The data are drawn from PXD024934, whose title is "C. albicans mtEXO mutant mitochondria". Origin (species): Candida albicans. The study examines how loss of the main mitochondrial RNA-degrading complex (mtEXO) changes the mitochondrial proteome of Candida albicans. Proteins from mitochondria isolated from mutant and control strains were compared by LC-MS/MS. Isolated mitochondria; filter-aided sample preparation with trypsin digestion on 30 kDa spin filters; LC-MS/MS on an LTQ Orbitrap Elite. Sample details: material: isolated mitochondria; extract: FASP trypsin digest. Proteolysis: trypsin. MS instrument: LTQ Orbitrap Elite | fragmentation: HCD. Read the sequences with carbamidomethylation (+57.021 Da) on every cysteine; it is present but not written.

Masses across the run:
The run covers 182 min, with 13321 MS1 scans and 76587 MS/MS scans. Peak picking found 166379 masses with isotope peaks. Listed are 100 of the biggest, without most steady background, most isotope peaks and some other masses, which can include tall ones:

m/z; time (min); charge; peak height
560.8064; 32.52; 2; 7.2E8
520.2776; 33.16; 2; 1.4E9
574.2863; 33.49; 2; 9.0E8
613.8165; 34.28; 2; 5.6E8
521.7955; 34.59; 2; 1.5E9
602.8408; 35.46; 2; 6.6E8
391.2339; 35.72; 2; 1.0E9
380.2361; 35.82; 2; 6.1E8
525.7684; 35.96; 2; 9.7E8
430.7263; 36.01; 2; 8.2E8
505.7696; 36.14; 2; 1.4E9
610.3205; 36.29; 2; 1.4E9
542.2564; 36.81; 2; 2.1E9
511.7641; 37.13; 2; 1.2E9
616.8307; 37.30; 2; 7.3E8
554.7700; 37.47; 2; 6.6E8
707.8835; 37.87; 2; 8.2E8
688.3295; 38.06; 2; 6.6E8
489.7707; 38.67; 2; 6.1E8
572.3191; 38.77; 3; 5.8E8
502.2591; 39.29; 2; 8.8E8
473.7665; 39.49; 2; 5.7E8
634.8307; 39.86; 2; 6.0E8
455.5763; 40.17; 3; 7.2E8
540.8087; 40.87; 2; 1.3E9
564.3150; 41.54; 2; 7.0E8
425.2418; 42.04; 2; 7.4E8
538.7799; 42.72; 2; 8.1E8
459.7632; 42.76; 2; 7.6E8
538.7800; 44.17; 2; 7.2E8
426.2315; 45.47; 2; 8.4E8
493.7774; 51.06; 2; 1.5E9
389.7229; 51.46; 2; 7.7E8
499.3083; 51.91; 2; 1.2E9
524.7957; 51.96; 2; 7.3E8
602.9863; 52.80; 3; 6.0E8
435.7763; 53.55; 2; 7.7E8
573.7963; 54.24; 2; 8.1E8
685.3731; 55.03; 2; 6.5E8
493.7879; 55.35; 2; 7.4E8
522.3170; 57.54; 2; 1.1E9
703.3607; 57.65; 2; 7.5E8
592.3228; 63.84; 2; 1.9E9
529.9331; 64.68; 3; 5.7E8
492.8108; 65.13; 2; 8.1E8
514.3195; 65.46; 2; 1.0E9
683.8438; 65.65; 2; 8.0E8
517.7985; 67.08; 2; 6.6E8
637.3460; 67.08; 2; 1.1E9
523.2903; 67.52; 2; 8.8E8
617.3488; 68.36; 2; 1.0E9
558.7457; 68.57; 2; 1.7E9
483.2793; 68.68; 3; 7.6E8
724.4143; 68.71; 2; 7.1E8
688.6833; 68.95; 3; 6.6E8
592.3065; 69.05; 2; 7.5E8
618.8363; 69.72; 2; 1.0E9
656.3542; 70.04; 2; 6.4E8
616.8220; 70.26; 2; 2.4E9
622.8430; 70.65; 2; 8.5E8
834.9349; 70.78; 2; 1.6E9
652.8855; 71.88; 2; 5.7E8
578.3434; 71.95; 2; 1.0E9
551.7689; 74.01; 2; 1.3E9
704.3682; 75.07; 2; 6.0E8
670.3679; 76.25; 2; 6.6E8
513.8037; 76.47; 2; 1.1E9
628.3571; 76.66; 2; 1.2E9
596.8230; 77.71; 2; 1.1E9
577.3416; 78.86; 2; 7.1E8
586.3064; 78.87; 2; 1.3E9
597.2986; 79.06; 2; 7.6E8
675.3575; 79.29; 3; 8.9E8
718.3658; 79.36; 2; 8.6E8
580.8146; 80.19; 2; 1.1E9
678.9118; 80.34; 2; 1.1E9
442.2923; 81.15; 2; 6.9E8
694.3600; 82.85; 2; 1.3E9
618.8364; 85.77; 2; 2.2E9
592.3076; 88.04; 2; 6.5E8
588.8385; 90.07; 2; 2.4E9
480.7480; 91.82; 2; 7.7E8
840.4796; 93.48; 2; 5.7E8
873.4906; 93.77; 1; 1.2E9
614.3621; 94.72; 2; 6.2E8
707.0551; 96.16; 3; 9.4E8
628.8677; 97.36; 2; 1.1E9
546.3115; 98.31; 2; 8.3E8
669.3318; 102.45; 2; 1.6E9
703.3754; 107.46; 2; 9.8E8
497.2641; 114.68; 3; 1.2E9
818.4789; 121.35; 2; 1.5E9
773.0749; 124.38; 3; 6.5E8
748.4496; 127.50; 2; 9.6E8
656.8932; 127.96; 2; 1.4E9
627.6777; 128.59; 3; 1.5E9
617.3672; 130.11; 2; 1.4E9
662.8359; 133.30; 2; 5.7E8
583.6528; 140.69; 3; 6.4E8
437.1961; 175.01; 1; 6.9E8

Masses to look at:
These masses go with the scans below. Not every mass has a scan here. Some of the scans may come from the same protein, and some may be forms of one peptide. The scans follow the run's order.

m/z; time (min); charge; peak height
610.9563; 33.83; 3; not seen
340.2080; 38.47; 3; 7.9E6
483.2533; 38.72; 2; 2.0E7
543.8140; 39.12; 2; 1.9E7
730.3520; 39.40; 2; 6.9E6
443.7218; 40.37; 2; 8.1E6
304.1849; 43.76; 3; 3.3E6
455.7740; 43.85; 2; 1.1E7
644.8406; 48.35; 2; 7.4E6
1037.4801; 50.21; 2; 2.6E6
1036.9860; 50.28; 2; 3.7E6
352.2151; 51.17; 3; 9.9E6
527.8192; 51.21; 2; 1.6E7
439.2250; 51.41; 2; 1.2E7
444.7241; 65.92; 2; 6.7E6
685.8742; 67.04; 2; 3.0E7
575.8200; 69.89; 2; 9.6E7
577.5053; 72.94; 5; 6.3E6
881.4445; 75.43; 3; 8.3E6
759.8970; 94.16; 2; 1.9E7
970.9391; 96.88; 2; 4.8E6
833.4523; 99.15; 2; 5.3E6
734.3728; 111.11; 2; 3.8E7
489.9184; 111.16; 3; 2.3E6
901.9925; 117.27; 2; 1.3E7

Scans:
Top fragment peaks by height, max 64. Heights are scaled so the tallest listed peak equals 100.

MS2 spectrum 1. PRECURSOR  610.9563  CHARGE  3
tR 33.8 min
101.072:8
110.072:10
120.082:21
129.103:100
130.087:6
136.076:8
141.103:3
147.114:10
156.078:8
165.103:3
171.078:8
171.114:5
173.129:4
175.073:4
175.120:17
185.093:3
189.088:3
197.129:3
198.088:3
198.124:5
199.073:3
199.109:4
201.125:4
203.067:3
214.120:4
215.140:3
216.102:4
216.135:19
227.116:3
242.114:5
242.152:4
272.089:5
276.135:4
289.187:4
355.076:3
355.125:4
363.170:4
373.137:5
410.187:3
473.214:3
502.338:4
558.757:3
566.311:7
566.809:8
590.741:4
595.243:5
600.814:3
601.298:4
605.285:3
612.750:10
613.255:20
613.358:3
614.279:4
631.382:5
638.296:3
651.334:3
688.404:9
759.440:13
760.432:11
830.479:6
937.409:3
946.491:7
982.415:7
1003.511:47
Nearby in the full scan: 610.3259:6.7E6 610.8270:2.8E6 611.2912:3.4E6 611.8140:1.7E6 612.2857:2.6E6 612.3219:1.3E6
Peaks accounted for: 147.11 y1 +K; 614.28 y11 2+; 216.10 b2 +QS; 363.17 b3 +F; 129.10 y1-H2O; 130.09 y1-NH3; 198.09 b2-H2O; 199.07 b2-NH3; 473.21 b4-H2O; 101.07 a1; 605.29 parent-NH3 3+; 110.07 H immonium; 120.08 F immonium
Likeliest peptide: QSFQLGTTNNNNHNNK
Certainty: highly likely, 90%

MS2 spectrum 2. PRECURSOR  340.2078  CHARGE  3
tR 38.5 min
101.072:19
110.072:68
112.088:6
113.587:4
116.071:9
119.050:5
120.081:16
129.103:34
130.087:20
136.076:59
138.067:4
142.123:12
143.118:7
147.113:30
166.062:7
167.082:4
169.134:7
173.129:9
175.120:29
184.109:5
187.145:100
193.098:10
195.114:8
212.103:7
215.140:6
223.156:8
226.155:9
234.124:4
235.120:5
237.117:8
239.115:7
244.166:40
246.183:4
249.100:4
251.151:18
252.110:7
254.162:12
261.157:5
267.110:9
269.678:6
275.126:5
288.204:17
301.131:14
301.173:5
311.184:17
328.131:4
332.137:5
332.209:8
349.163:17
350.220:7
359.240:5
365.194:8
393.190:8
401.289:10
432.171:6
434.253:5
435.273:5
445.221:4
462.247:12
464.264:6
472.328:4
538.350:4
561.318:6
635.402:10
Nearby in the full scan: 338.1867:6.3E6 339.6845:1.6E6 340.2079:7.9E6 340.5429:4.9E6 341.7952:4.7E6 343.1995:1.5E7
Peaks accounted for: 147.11 y1 +K; 244.17 y2 +P; 215.14 b2 +TI; 129.10 y1-H2O; 130.09 y1-NH3; 226.16 y2-H2O; 187.15 a2; 349.16 internal PNH; 350.22 internal HLV; 365.19 internal NHL; 462.25 internal IPNH; 464.26 internal NHLV; 561.32 internal PNHLV; 110.07 H immonium
Likeliest peptide: TIPNHLVPK
Certainty: highly likely, 90%

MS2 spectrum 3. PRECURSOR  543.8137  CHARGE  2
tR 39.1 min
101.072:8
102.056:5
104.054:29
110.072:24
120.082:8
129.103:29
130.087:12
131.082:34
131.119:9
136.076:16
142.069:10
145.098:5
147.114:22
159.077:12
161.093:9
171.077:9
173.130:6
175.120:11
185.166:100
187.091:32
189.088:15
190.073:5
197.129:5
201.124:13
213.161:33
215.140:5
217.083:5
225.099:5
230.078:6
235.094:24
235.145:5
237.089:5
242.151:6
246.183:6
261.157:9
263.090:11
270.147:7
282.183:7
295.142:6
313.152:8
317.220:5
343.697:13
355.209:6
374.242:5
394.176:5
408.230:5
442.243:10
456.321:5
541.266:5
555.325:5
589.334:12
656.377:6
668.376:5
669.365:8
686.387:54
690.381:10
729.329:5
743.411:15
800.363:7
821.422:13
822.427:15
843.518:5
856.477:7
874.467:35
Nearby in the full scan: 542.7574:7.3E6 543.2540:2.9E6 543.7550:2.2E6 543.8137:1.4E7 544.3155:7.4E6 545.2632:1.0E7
Peaks accounted for: 147.11 y1 +K; 261.16 y2 +N; 374.24 y3 +L; 589.33 y6 +GGT; 686.39 y7 +P; 343.70 y7 2+; 874.47 y9 +ST; 213.16 b2 +LV; 129.10 y1-H2O; 130.09 y1-NH3; 668.38 y7-H2O; 669.37 y7-NH3; 282.18 b3-H2O; 185.17 a2; 313.15 internal TPGG
Likeliest peptide: LVSTPGGTLNK
Certainty: almost certain, 99%

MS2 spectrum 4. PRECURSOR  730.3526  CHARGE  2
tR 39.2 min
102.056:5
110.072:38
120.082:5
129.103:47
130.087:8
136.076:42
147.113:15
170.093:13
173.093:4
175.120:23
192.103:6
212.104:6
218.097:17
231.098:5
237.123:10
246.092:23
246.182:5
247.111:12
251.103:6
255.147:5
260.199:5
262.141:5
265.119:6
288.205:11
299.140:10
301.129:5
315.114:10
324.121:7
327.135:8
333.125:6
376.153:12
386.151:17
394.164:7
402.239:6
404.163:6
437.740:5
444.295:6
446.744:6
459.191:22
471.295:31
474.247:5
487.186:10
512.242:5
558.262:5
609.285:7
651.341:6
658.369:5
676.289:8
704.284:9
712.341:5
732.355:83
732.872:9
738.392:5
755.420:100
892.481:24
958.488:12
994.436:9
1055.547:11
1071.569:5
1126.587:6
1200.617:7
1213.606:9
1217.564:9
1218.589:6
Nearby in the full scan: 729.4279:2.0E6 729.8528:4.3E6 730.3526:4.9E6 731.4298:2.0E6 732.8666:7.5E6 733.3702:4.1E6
Peaks accounted for: 175.12 y1 +R; 474.25 y4 +NAN; 658.37 y6 +AI; 755.42 y7 +P; 892.48 y8 +H; 446.74 y8 2+; 1055.55 y9 +Y; 1126.59 y10 +A; 1213.61 y11 +S; 246.09 b2 +NM; 333.13 b3 +S; 404.16 b4 +A; 704.28 b6 +YH; 738.39 y7-NH3; 315.11 b3-H2O; 386.15 b4-H2O; 218.10 a2; 676.29 a6; 301.13 internal YH; 110.07 H immonium; 136.08 Y immonium
Likeliest peptide: NMSAYHPAINANR picked at isotope +1
Certainty: almost certain, 99%

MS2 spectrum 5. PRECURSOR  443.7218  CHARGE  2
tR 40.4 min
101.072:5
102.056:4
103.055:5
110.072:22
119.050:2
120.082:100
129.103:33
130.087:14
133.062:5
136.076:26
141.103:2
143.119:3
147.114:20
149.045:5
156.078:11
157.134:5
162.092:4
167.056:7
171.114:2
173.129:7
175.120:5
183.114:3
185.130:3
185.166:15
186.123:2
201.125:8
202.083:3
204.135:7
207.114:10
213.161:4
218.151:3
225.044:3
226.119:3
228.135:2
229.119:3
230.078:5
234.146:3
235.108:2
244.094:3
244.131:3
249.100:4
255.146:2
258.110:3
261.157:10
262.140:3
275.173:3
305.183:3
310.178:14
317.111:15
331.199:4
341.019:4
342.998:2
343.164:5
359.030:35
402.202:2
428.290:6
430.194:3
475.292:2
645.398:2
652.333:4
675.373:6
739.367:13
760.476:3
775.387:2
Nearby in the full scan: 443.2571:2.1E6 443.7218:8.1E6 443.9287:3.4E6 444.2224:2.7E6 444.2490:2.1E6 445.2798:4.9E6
Peaks accounted for: 147.11 y1 +K; 310.18 y2 +Y; 652.33 y5 +NDI; 739.37 y6 +S; 235.11 b2 +FS; 129.10 y1-H2O; 130.09 y1-NH3; 207.11 a2; 317.11 internal SND; 343.16 internal NDI; 430.19 internal SNDI; 120.08 F immonium; 136.08 Y immonium
Likeliest peptide: FSNDIYK
Certainty: highly likely, 95%

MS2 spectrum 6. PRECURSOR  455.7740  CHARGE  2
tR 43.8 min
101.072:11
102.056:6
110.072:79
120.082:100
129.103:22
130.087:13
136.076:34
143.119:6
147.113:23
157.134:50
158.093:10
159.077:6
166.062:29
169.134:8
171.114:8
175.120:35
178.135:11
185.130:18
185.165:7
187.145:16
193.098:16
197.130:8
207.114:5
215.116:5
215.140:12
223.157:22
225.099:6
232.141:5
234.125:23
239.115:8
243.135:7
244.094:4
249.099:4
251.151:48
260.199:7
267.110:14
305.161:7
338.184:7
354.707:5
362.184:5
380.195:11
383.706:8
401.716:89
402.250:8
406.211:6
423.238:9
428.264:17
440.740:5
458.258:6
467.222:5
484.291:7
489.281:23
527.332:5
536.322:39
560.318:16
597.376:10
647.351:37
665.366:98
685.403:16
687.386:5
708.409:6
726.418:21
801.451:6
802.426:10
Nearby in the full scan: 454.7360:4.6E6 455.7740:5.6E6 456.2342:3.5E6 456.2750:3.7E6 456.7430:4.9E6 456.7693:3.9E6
Peaks accounted for: 147.11 y1 +K; 260.20 y2 +L; 484.29 y4 +SH; 597.38 y5 +L; 726.42 y6 +E; 185.13 b2 +AL; 129.10 y1-H2O; 130.09 y1-NH3; 708.41 y6-H2O; 354.71 y6-H2O 2+; 157.13 a2; 338.18 internal LSH; 102.06 E immonium; 110.07 H immonium
Likeliest peptide: ALELSHLK
Certainty: almost certain, 99%

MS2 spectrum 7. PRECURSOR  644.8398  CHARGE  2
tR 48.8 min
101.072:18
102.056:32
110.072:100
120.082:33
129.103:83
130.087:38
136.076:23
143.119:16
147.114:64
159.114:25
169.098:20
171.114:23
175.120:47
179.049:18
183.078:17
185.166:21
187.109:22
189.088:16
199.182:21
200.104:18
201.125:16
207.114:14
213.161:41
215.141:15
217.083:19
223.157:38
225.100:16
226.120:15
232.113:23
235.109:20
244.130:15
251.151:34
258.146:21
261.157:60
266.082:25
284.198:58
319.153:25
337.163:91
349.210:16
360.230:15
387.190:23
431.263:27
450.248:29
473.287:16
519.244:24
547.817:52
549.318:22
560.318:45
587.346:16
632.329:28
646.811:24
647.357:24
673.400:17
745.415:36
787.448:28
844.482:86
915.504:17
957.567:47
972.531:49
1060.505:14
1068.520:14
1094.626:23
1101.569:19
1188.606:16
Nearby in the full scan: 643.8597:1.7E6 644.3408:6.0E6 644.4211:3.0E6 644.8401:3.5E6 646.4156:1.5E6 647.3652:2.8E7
Peaks accounted for: 175.12 y1 +R; 473.29 y4 +IGQ; 560.32 y5 +S; 673.40 y6 +L; 787.45 y7 +N; 915.50 y9 +GA; 972.53 y10 +G; 1101.57 y11 +E; 1188.61 y12 +S; 187.11 b2 +VS; 169.10 b2-H2O; 159.11 a2; 101.07 Q immonium; 102.06 E immonium
Likeliest peptide: VSEGGANLSIGQR picked at isotope +1
Certainty: almost certain, 99%

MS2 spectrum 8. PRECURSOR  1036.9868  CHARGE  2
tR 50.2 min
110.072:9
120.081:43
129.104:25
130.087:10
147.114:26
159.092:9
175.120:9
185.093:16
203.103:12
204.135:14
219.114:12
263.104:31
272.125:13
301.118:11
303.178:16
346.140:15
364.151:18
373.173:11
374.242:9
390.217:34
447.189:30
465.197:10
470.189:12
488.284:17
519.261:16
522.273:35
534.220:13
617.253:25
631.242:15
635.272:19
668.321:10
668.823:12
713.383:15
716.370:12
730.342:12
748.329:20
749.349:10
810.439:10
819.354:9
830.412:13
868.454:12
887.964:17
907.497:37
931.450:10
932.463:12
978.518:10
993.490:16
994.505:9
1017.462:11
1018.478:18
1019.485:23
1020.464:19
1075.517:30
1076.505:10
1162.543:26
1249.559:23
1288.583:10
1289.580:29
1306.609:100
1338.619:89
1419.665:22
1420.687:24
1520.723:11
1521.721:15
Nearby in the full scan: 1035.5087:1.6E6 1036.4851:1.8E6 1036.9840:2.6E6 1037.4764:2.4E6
Peaks accounted for: 147.11 y1 +K; 374.24 y3 +NI; 488.28 y4 +N; 716.37 y6 +NN; 830.41 y7 +N; 931.45 y8 +T; 1018.48 y9 +S; 1075.52 y10 +G; 1162.54 y11 +S; 1249.56 y12 +S; 1306.61 y13 +G; 1419.67 y14 +I; 1520.72 y15 +T; 263.10 b2 +FD; 364.15 b3 +T; 465.20 b4 +T; 129.10 y1-H2O; 130.09 y1-NH3; 1288.58 y13-H2O; 1289.58 y13-NH3; 346.14 b3-H2O; 447.19 b4-H2O; 534.22 b5-H2O; 635.27 b6-H2O; 185.09 internal TT-H2O; 203.10 internal TT; 120.08 F immonium; 1019.49 y9 isotope; 1521.72 y15 isotope
Likeliest peptide: FDTTSTIGSSGSTNNNNNIK picked at isotope +1
Certainty: almost certain, 99%

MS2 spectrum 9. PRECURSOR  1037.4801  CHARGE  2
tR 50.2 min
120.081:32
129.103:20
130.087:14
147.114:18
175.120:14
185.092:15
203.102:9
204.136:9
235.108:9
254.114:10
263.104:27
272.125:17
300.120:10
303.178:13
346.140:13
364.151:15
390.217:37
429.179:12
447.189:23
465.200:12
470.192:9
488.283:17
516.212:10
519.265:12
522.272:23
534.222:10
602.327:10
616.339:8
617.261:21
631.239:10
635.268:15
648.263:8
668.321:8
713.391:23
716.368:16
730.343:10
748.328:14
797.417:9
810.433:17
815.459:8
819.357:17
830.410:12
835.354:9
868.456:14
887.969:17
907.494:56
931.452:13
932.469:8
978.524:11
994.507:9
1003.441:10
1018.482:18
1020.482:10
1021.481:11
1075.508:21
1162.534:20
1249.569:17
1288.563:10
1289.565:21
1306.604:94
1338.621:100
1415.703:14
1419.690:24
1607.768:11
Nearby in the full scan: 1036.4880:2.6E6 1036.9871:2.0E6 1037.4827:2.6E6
Peaks accounted for: 147.11 y1 +K; 488.28 y4 +NNI; 602.33 y5 +N; 716.37 y6 +N; 830.41 y7 +N; 931.45 y8 +T; 1018.48 y9 +S; 1075.51 y10 +G; 1162.53 y11 +S; 1249.57 y12 +S; 1306.60 y13 +G; 1419.69 y14 +I; 1607.77 y16 +ST; 263.10 b2 +FD; 364.15 b3 +T; 465.20 b4 +T; 129.10 y1-H2O; 130.09 y1-NH3; 1288.56 y13-H2O; 1289.57 y13-NH3; 346.14 b3-H2O; 447.19 b4-H2O; 534.22 b5-H2O; 635.27 b6-H2O; 235.11 a2; 185.09 internal TT-H2O; 203.10 internal TT; 120.08 F immonium
Likeliest peptide: FDTTSTIGSSGSTNNNNNIK picked at isotope +2
Certainty: highly likely, 90%

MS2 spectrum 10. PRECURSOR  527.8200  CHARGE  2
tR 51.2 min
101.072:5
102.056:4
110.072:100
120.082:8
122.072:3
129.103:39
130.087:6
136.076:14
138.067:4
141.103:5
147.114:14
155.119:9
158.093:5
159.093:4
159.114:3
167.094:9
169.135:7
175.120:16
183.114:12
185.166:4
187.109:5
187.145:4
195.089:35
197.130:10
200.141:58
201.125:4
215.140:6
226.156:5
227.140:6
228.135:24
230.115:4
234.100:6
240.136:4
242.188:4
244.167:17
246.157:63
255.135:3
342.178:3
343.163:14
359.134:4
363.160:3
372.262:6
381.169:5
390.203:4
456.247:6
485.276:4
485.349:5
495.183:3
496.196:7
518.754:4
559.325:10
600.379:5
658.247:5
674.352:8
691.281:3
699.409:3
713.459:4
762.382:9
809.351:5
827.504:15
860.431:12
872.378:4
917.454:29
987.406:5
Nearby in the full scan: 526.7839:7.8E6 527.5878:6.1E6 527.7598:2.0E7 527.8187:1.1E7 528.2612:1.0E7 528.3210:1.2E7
Peaks accounted for: 147.11 y1 +K; 244.17 y2 +P; 372.26 y3 +K; 485.35 y4 +I; 600.38 y5 +D; 713.46 y6 +L; 827.50 y7 +N; 228.14 b2 +NI; 342.18 b3 +N; 129.10 y1-H2O; 130.09 y1-NH3; 226.16 y2-H2O; 227.14 y2-NH3; 200.14 a2; 343.16 internal NLD; 456.25 internal INLD
Likeliest peptide: NINLDIKPK
Certainty: almost certain, 99%
Another precursor seems to contribute: HGWDVVDAR (2+, m/z 527.76): 175.12 y1; 195.09 b2; 246.16 y2; 381.17 b3; 496.20 b4; 559.33 y5; 674.35 y6; 860.43 y7; 917.45 y8

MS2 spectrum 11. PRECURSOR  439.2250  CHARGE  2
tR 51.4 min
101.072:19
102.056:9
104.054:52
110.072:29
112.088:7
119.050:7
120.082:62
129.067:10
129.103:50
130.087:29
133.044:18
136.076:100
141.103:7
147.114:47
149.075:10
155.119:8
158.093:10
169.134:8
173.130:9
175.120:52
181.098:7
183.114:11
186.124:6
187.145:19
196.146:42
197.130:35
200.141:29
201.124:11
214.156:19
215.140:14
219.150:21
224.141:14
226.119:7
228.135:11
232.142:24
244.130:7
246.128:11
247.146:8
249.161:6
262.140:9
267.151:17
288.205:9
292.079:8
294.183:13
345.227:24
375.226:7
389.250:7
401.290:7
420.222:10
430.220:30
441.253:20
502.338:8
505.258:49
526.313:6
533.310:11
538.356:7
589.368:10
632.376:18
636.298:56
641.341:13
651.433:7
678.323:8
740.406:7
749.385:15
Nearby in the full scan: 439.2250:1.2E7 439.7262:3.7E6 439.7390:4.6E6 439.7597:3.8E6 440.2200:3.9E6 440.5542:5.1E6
Peaks accounted for: 175.12 y1 +R; 232.14 y2 +G; 345.23 y3 +L; 505.26 y4 +C; 636.30 y5 +M; 749.39 y6 +L; 158.09 y1-NH3; 224.14 b2-H2O; 101.07 a1; 214.16 a2; 430.22 parent-H2O 2+; 104.05 M immonium; 112.09 R-NH3 immonium; 133.04 C(cam) immonium
Likeliest peptide: QLMCLGR
Certainty: almost certain, 99%

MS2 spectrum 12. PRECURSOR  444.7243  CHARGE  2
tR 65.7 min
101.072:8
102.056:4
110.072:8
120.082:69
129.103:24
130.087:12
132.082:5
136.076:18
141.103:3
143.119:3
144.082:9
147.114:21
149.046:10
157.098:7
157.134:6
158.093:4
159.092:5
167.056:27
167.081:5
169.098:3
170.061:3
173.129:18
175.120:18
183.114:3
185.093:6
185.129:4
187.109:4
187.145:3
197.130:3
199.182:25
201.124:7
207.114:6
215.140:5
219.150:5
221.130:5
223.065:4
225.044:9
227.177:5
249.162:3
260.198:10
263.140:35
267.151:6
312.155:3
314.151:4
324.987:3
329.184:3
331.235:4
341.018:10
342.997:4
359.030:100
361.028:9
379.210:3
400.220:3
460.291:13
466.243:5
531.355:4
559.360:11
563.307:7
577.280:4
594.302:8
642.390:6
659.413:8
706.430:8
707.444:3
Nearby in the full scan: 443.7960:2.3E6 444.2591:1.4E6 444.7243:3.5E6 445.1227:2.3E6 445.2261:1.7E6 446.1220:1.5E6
Peaks accounted for: 175.12 y1 +R; 379.21 y3 +FG; 466.24 y4 +S; 594.30 y5 +Q; 158.09 y1-NH3; 577.28 y5-NH3; 267.15 a2; 101.07 Q immonium; 120.08 F immonium
Likeliest peptide: FFQSFGR
Certainty: highly likely, 95%

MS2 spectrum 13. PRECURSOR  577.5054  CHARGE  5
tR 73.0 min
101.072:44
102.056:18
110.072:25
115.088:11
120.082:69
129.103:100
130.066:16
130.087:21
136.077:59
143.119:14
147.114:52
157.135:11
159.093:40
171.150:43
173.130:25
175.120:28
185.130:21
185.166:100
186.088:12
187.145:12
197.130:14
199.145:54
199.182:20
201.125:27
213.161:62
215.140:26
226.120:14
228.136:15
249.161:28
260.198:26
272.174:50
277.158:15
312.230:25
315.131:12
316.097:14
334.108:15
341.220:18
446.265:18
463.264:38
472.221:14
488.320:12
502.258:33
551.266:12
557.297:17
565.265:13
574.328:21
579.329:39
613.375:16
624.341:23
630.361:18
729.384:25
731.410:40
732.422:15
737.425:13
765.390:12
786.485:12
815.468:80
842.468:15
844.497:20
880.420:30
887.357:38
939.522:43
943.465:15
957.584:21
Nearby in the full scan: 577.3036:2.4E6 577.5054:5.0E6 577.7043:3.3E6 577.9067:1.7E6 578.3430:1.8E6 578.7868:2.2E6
Peaks accounted for: 147.11 y1 +K; 260.20 y2 +I; 446.27 y4 +GE; 574.33 y5 +Q; 729.38 b7; 842.47 b8 +I; 129.10 y1-H2O; 130.09 y1-NH3; 557.30 y5-NH3; 101.07 Q immonium; 102.06 E immonium; 110.07 H immonium; 159.09 W immonium
Likeliest peptide: LKSEAAEIIPDHRPPQDWPQQGEIK picked at isotope +1
Certainty: highly likely, 90%

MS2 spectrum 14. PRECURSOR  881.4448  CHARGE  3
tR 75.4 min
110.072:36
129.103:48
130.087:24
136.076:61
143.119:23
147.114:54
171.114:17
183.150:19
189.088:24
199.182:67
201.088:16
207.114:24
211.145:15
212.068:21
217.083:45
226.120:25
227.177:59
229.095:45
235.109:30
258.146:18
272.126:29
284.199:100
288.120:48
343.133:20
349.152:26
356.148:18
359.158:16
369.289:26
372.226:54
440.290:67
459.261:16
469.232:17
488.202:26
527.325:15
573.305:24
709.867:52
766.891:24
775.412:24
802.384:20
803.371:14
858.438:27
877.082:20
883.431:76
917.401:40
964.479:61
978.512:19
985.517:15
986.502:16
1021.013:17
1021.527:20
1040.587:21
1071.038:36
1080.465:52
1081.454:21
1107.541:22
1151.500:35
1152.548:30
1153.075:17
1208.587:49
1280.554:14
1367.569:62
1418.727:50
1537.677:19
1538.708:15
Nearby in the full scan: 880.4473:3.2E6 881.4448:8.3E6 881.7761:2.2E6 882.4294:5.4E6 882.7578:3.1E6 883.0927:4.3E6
Peaks accounted for: 147.11 y1 +K; 985.52 y8; 858.44 y14 2+; 964.48 y16 2+ +PD; 217.08 b2 +SE; 288.12 b3 +A; 359.16 b4 +A; 488.20 b5 +E; 129.10 y1-H2O; 130.09 y1-NH3; 189.09 a2; 110.07 H immonium
Likeliest peptide: SEAAEIIPDHRPPQDWPQQGEIK picked at isotope +1
Certainty: highly likely, 90%

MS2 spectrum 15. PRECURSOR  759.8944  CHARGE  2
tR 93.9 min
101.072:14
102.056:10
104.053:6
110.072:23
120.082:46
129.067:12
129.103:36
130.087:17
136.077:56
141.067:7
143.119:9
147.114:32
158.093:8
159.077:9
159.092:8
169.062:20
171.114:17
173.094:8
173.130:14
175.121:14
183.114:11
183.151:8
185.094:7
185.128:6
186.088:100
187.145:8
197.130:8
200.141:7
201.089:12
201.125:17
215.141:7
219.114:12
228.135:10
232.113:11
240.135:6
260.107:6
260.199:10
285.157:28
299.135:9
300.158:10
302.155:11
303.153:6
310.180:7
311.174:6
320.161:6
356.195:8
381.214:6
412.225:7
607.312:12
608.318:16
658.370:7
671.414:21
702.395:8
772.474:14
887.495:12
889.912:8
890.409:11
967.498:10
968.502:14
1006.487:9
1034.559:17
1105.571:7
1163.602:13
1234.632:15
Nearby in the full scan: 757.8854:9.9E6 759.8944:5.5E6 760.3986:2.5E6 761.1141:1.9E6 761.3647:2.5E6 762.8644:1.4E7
Peaks accounted for: 147.11 y1 +K; 260.20 y2 +L; 671.41 y6; 887.50 y8 +DT; 1034.56 y9 +F; 1163.60 y10 +E; 1234.63 y11 +A; 186.09 b2 +GQ; 285.16 b3 +V; 356.20 b4 +A; 129.10 y1-H2O; 130.09 y1-NH3; 169.06 b2-NH3; 158.09 a2; 299.14 internal PSN; 300.16 internal VAE; 412.23 internal PSNL; 101.07 Q immonium; 102.06 E immonium; 120.08 F immonium
Likeliest peptide: GQVAEFDTPSNLLK
Certainty: almost certain, 99%

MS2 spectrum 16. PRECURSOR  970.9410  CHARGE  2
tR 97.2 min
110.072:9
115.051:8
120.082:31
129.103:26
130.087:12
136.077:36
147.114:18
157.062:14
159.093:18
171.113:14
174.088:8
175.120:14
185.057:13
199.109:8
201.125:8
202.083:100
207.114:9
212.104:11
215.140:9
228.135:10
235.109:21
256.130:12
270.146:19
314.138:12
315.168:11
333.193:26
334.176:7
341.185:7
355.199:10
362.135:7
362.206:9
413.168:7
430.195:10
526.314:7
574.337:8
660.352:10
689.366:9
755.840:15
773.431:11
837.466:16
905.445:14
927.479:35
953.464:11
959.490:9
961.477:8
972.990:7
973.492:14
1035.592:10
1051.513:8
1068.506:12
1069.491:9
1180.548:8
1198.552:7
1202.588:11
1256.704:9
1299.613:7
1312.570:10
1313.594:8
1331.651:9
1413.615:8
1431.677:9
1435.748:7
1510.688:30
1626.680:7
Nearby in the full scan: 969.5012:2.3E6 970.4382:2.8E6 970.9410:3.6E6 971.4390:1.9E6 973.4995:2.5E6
Peaks accounted for: 147.11 y1 +K; 333.19 y2 +W; 574.34 y4 +QI; 689.37 y5 +D; 905.45 y7 +TD; 1068.51 y8 +Y; 1312.57 y10 +DE; 1413.62 y11 +T; 1510.69 y12 +P; 755.84 y12 2+; 202.08 b2 +SN; 315.17 b3 +L; 430.20 b4 +D; 129.10 y1-H2O; 130.09 y1-NH3; 185.06 b2-NH3; 413.17 b4-NH3; 174.09 a2; 171.11 internal PT-CO; 199.11 internal PT; 228.14 internal NL; 314.14 internal DPT; 136.08 Y immonium; 159.09 W immonium
Likeliest peptide: SNLDPTDEYTDDQIWK picked at isotope +1
Certainty: almost certain, 99%

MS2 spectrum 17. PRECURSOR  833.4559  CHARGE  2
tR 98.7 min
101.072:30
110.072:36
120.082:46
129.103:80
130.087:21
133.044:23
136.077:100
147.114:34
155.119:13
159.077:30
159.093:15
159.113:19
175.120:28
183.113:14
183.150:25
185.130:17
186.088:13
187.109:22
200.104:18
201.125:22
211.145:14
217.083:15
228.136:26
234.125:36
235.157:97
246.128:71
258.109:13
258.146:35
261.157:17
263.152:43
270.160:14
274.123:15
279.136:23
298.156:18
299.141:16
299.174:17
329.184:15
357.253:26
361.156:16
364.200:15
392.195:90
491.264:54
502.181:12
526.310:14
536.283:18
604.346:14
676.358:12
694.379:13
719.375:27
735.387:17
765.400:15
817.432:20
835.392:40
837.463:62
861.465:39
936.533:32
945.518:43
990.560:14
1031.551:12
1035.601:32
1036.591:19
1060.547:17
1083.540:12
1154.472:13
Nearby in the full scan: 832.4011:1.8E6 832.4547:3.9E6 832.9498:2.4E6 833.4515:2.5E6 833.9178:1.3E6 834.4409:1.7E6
Peaks accounted for: -
Likeliest peptide: unidentified

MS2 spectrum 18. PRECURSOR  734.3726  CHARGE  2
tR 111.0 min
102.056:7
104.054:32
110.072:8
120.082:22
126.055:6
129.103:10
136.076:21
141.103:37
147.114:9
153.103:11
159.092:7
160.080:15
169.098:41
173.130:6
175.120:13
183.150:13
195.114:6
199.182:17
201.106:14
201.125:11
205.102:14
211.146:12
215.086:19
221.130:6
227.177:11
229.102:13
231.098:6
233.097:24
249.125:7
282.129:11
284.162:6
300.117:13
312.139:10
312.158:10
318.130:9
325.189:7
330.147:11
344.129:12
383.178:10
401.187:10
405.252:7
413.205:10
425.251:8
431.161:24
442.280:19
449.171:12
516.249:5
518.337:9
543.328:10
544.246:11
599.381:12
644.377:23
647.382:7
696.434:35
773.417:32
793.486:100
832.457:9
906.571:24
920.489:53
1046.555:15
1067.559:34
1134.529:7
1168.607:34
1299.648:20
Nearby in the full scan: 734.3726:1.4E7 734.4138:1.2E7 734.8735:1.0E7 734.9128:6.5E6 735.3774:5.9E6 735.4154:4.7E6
Peaks accounted for: 175.12 y1 +R; 442.28 y4 +PIG; 543.33 y5 +T; 644.38 y6 +T; 773.42 y7 +E; 920.49 y8 +F; 1067.56 y9 +F; 1168.61 y10 +T; 1299.65 y11 +M; 169.10 b2 +AP; 401.19 b4 +MT; 425.25 y4-NH3; 282.13 b3-H2O; 383.18 b4-H2O; 141.10 a2; 102.06 E immonium; 104.05 M immonium; 120.08 F immonium
Likeliest peptide: APMTFFETTPIGR
Certainty: almost certain, 99%
Another precursor seems to contribute: MTESILPPPILEK (2+, m/z 734.41): 147.11 y1; 233.10 b2; 449.17 b4; 599.38 y5; 696.43 y6; 793.49 y7; 906.57 y8

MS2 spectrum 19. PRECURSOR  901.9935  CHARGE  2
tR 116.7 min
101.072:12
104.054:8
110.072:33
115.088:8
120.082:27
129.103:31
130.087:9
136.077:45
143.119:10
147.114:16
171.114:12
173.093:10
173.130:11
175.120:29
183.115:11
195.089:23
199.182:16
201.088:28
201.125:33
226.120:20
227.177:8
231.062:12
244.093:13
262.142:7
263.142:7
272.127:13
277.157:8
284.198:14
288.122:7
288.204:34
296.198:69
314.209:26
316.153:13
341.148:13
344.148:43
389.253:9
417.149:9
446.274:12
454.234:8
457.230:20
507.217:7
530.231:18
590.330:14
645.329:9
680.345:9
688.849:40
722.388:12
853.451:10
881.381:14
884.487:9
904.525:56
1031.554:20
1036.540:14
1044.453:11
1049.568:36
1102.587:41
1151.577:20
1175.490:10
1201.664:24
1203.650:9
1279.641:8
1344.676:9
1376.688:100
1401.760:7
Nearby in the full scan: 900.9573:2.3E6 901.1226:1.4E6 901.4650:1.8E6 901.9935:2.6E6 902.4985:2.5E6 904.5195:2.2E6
Peaks accounted for: 175.12 y1 +R; 288.20 y2 +I; 389.25 y3 +T; 446.27 y4 +G; 722.39 y6 +FE; 1036.54 y9 +SQV; 1151.58 y10 +D; 1279.64 y11 +Q; 1376.69 y12 +P; 688.85 y12 2+; 201.13 b2 +LS; 314.21 b3 +I; 183.12 b2-H2O; 296.20 b3-H2O; 173.13 a2; 288.12 internal EGT; 341.15 internal PQD; 454.23 internal IPQD; 101.07 Q immonium; 120.08 F immonium
Likeliest peptide: LSIIPQDSQVFEGTIR
Certainty: almost certain, 99%

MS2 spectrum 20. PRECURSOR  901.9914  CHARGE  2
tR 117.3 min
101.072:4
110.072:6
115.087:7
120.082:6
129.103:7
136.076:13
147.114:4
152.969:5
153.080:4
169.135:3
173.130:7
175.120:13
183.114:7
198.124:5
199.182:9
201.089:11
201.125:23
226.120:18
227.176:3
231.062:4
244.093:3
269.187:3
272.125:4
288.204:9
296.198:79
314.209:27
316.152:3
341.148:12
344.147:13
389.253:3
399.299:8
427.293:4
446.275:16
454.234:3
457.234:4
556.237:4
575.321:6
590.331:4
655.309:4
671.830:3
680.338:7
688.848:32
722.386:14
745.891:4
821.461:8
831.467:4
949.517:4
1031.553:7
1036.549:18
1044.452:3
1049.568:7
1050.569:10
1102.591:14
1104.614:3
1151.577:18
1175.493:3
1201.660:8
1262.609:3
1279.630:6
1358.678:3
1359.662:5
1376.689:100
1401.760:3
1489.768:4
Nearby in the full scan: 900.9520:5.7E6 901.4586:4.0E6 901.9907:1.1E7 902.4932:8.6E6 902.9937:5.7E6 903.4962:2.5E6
The same precursor as scan 19. The peaks in common include scan 19's y3, y4, y6, y9, y10, y11, y12 and y12 2+.
Peaks accounted for: 175.12 y1 +R; 288.20 y2 +I; 389.25 y3 +T; 446.28 y4 +G; 575.32 y5 +E; 722.39 y6 +F; 821.46 y7 +V; 949.52 y8 +Q; 1036.55 y9 +S; 1151.58 y10 +D; 1279.63 y11 +Q; 1376.69 y12 +P; 688.85 y12 2+; 1489.77 y13 +I; 201.13 b2 +LS; 314.21 b3 +I; 427.29 b4 +I; 1262.61 y11-NH3; 1358.68 y12-H2O; 1359.66 y12-NH3; 680.34 y12-NH3 2+; 183.11 b2-H2O; 296.20 b3-H2O; 173.13 a2; 399.30 a4; 198.12 internal PQ-CO; 199.18 internal II-CO; 226.12 internal PQ; 227.18 internal II; 244.09 internal QD; 341.15 internal PQD; 454.23 internal IPQD; 556.24 internal PQDSQ; 655.31 internal PQDSQV; 101.07 Q immonium; 120.08 F immonium
Likeliest peptide: LSIIPQDSQVFEGTIR
Certainty: almost certain, 99%

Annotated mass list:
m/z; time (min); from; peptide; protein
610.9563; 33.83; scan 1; QSFQLGTTNNNNHNNK; FG-nucleoporin (A0A1D8PLY0)
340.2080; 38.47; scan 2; TIPNHLVPK; FG-nucleoporin (A0A1D8PLY0)
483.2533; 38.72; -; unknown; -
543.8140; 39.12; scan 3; LVSTPGGTLNK; FG-nucleoporin (A0A1D8PLY0)
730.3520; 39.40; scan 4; NMSAYHPAINANR picked at isotope +1; YCF1
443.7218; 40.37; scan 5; FSNDIYK; YCF1
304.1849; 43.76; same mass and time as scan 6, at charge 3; ALELSHLK; YCF1
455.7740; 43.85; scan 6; ALELSHLK; YCF1
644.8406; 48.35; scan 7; VSEGGANLSIGQR picked at isotope +1; YCF1
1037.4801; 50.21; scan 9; FDTTSTIGSSGSTNNNNNIK picked at isotope +2; FG-nucleoporin (A0A1D8PLY0)
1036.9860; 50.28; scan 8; FDTTSTIGSSGSTNNNNNIK picked at isotope +1; FG-nucleoporin (A0A1D8PLY0)
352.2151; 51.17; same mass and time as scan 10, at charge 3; NINLDIKPK; YCF1
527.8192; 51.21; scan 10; NINLDIKPK; YCF1
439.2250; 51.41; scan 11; QLMCLGR; YCF1
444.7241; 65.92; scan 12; FFQSFGR; FG-nucleoporin (A0A1D8PLY0)
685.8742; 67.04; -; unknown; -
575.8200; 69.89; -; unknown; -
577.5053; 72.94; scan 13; LKSEAAEIIPDHRPPQDWPQQGEIK picked at isotope +1; YCF1
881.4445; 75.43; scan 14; SEAAEIIPDHRPPQDWPQQGEIK picked at isotope +1; YCF1
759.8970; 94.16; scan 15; GQVAEFDTPSNLLK; YCF1
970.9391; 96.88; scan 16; SNLDPTDEYTDDQIWK picked at isotope +1; YCF1
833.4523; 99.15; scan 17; unknown; -
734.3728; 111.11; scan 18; APMTFFETTPIGR; YCF1
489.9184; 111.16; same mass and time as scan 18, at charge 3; APMTFFETTPIGR; YCF1
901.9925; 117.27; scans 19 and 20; LSIIPQDSQVFEGTIR; YCF1

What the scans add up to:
- Scans 1, 2, 3, 8, 9 and 12: 5 peptides of FG-nucleoporin (CAALFM_C403850WA, A0A1D8PLY0). These scans cover residues 88-96, 99-114, 340-346, 351-370 and 480-490 of its 592 residues.
- Scans 4, 5, 6, 7, 10, 11, 13, 14, 15, 16, 18, 19 and 20: 12 peptides of ATP-binding cassette glutathione S-conjugate transporter (YCF1, A0A1D8PR42). These scans cover residues 1074-1086, 1091-1097, 1200-1212, 1287-1311, 1329-1337, 1387-1426, 1458-1477 and 1540-1553 of its 1579 residues.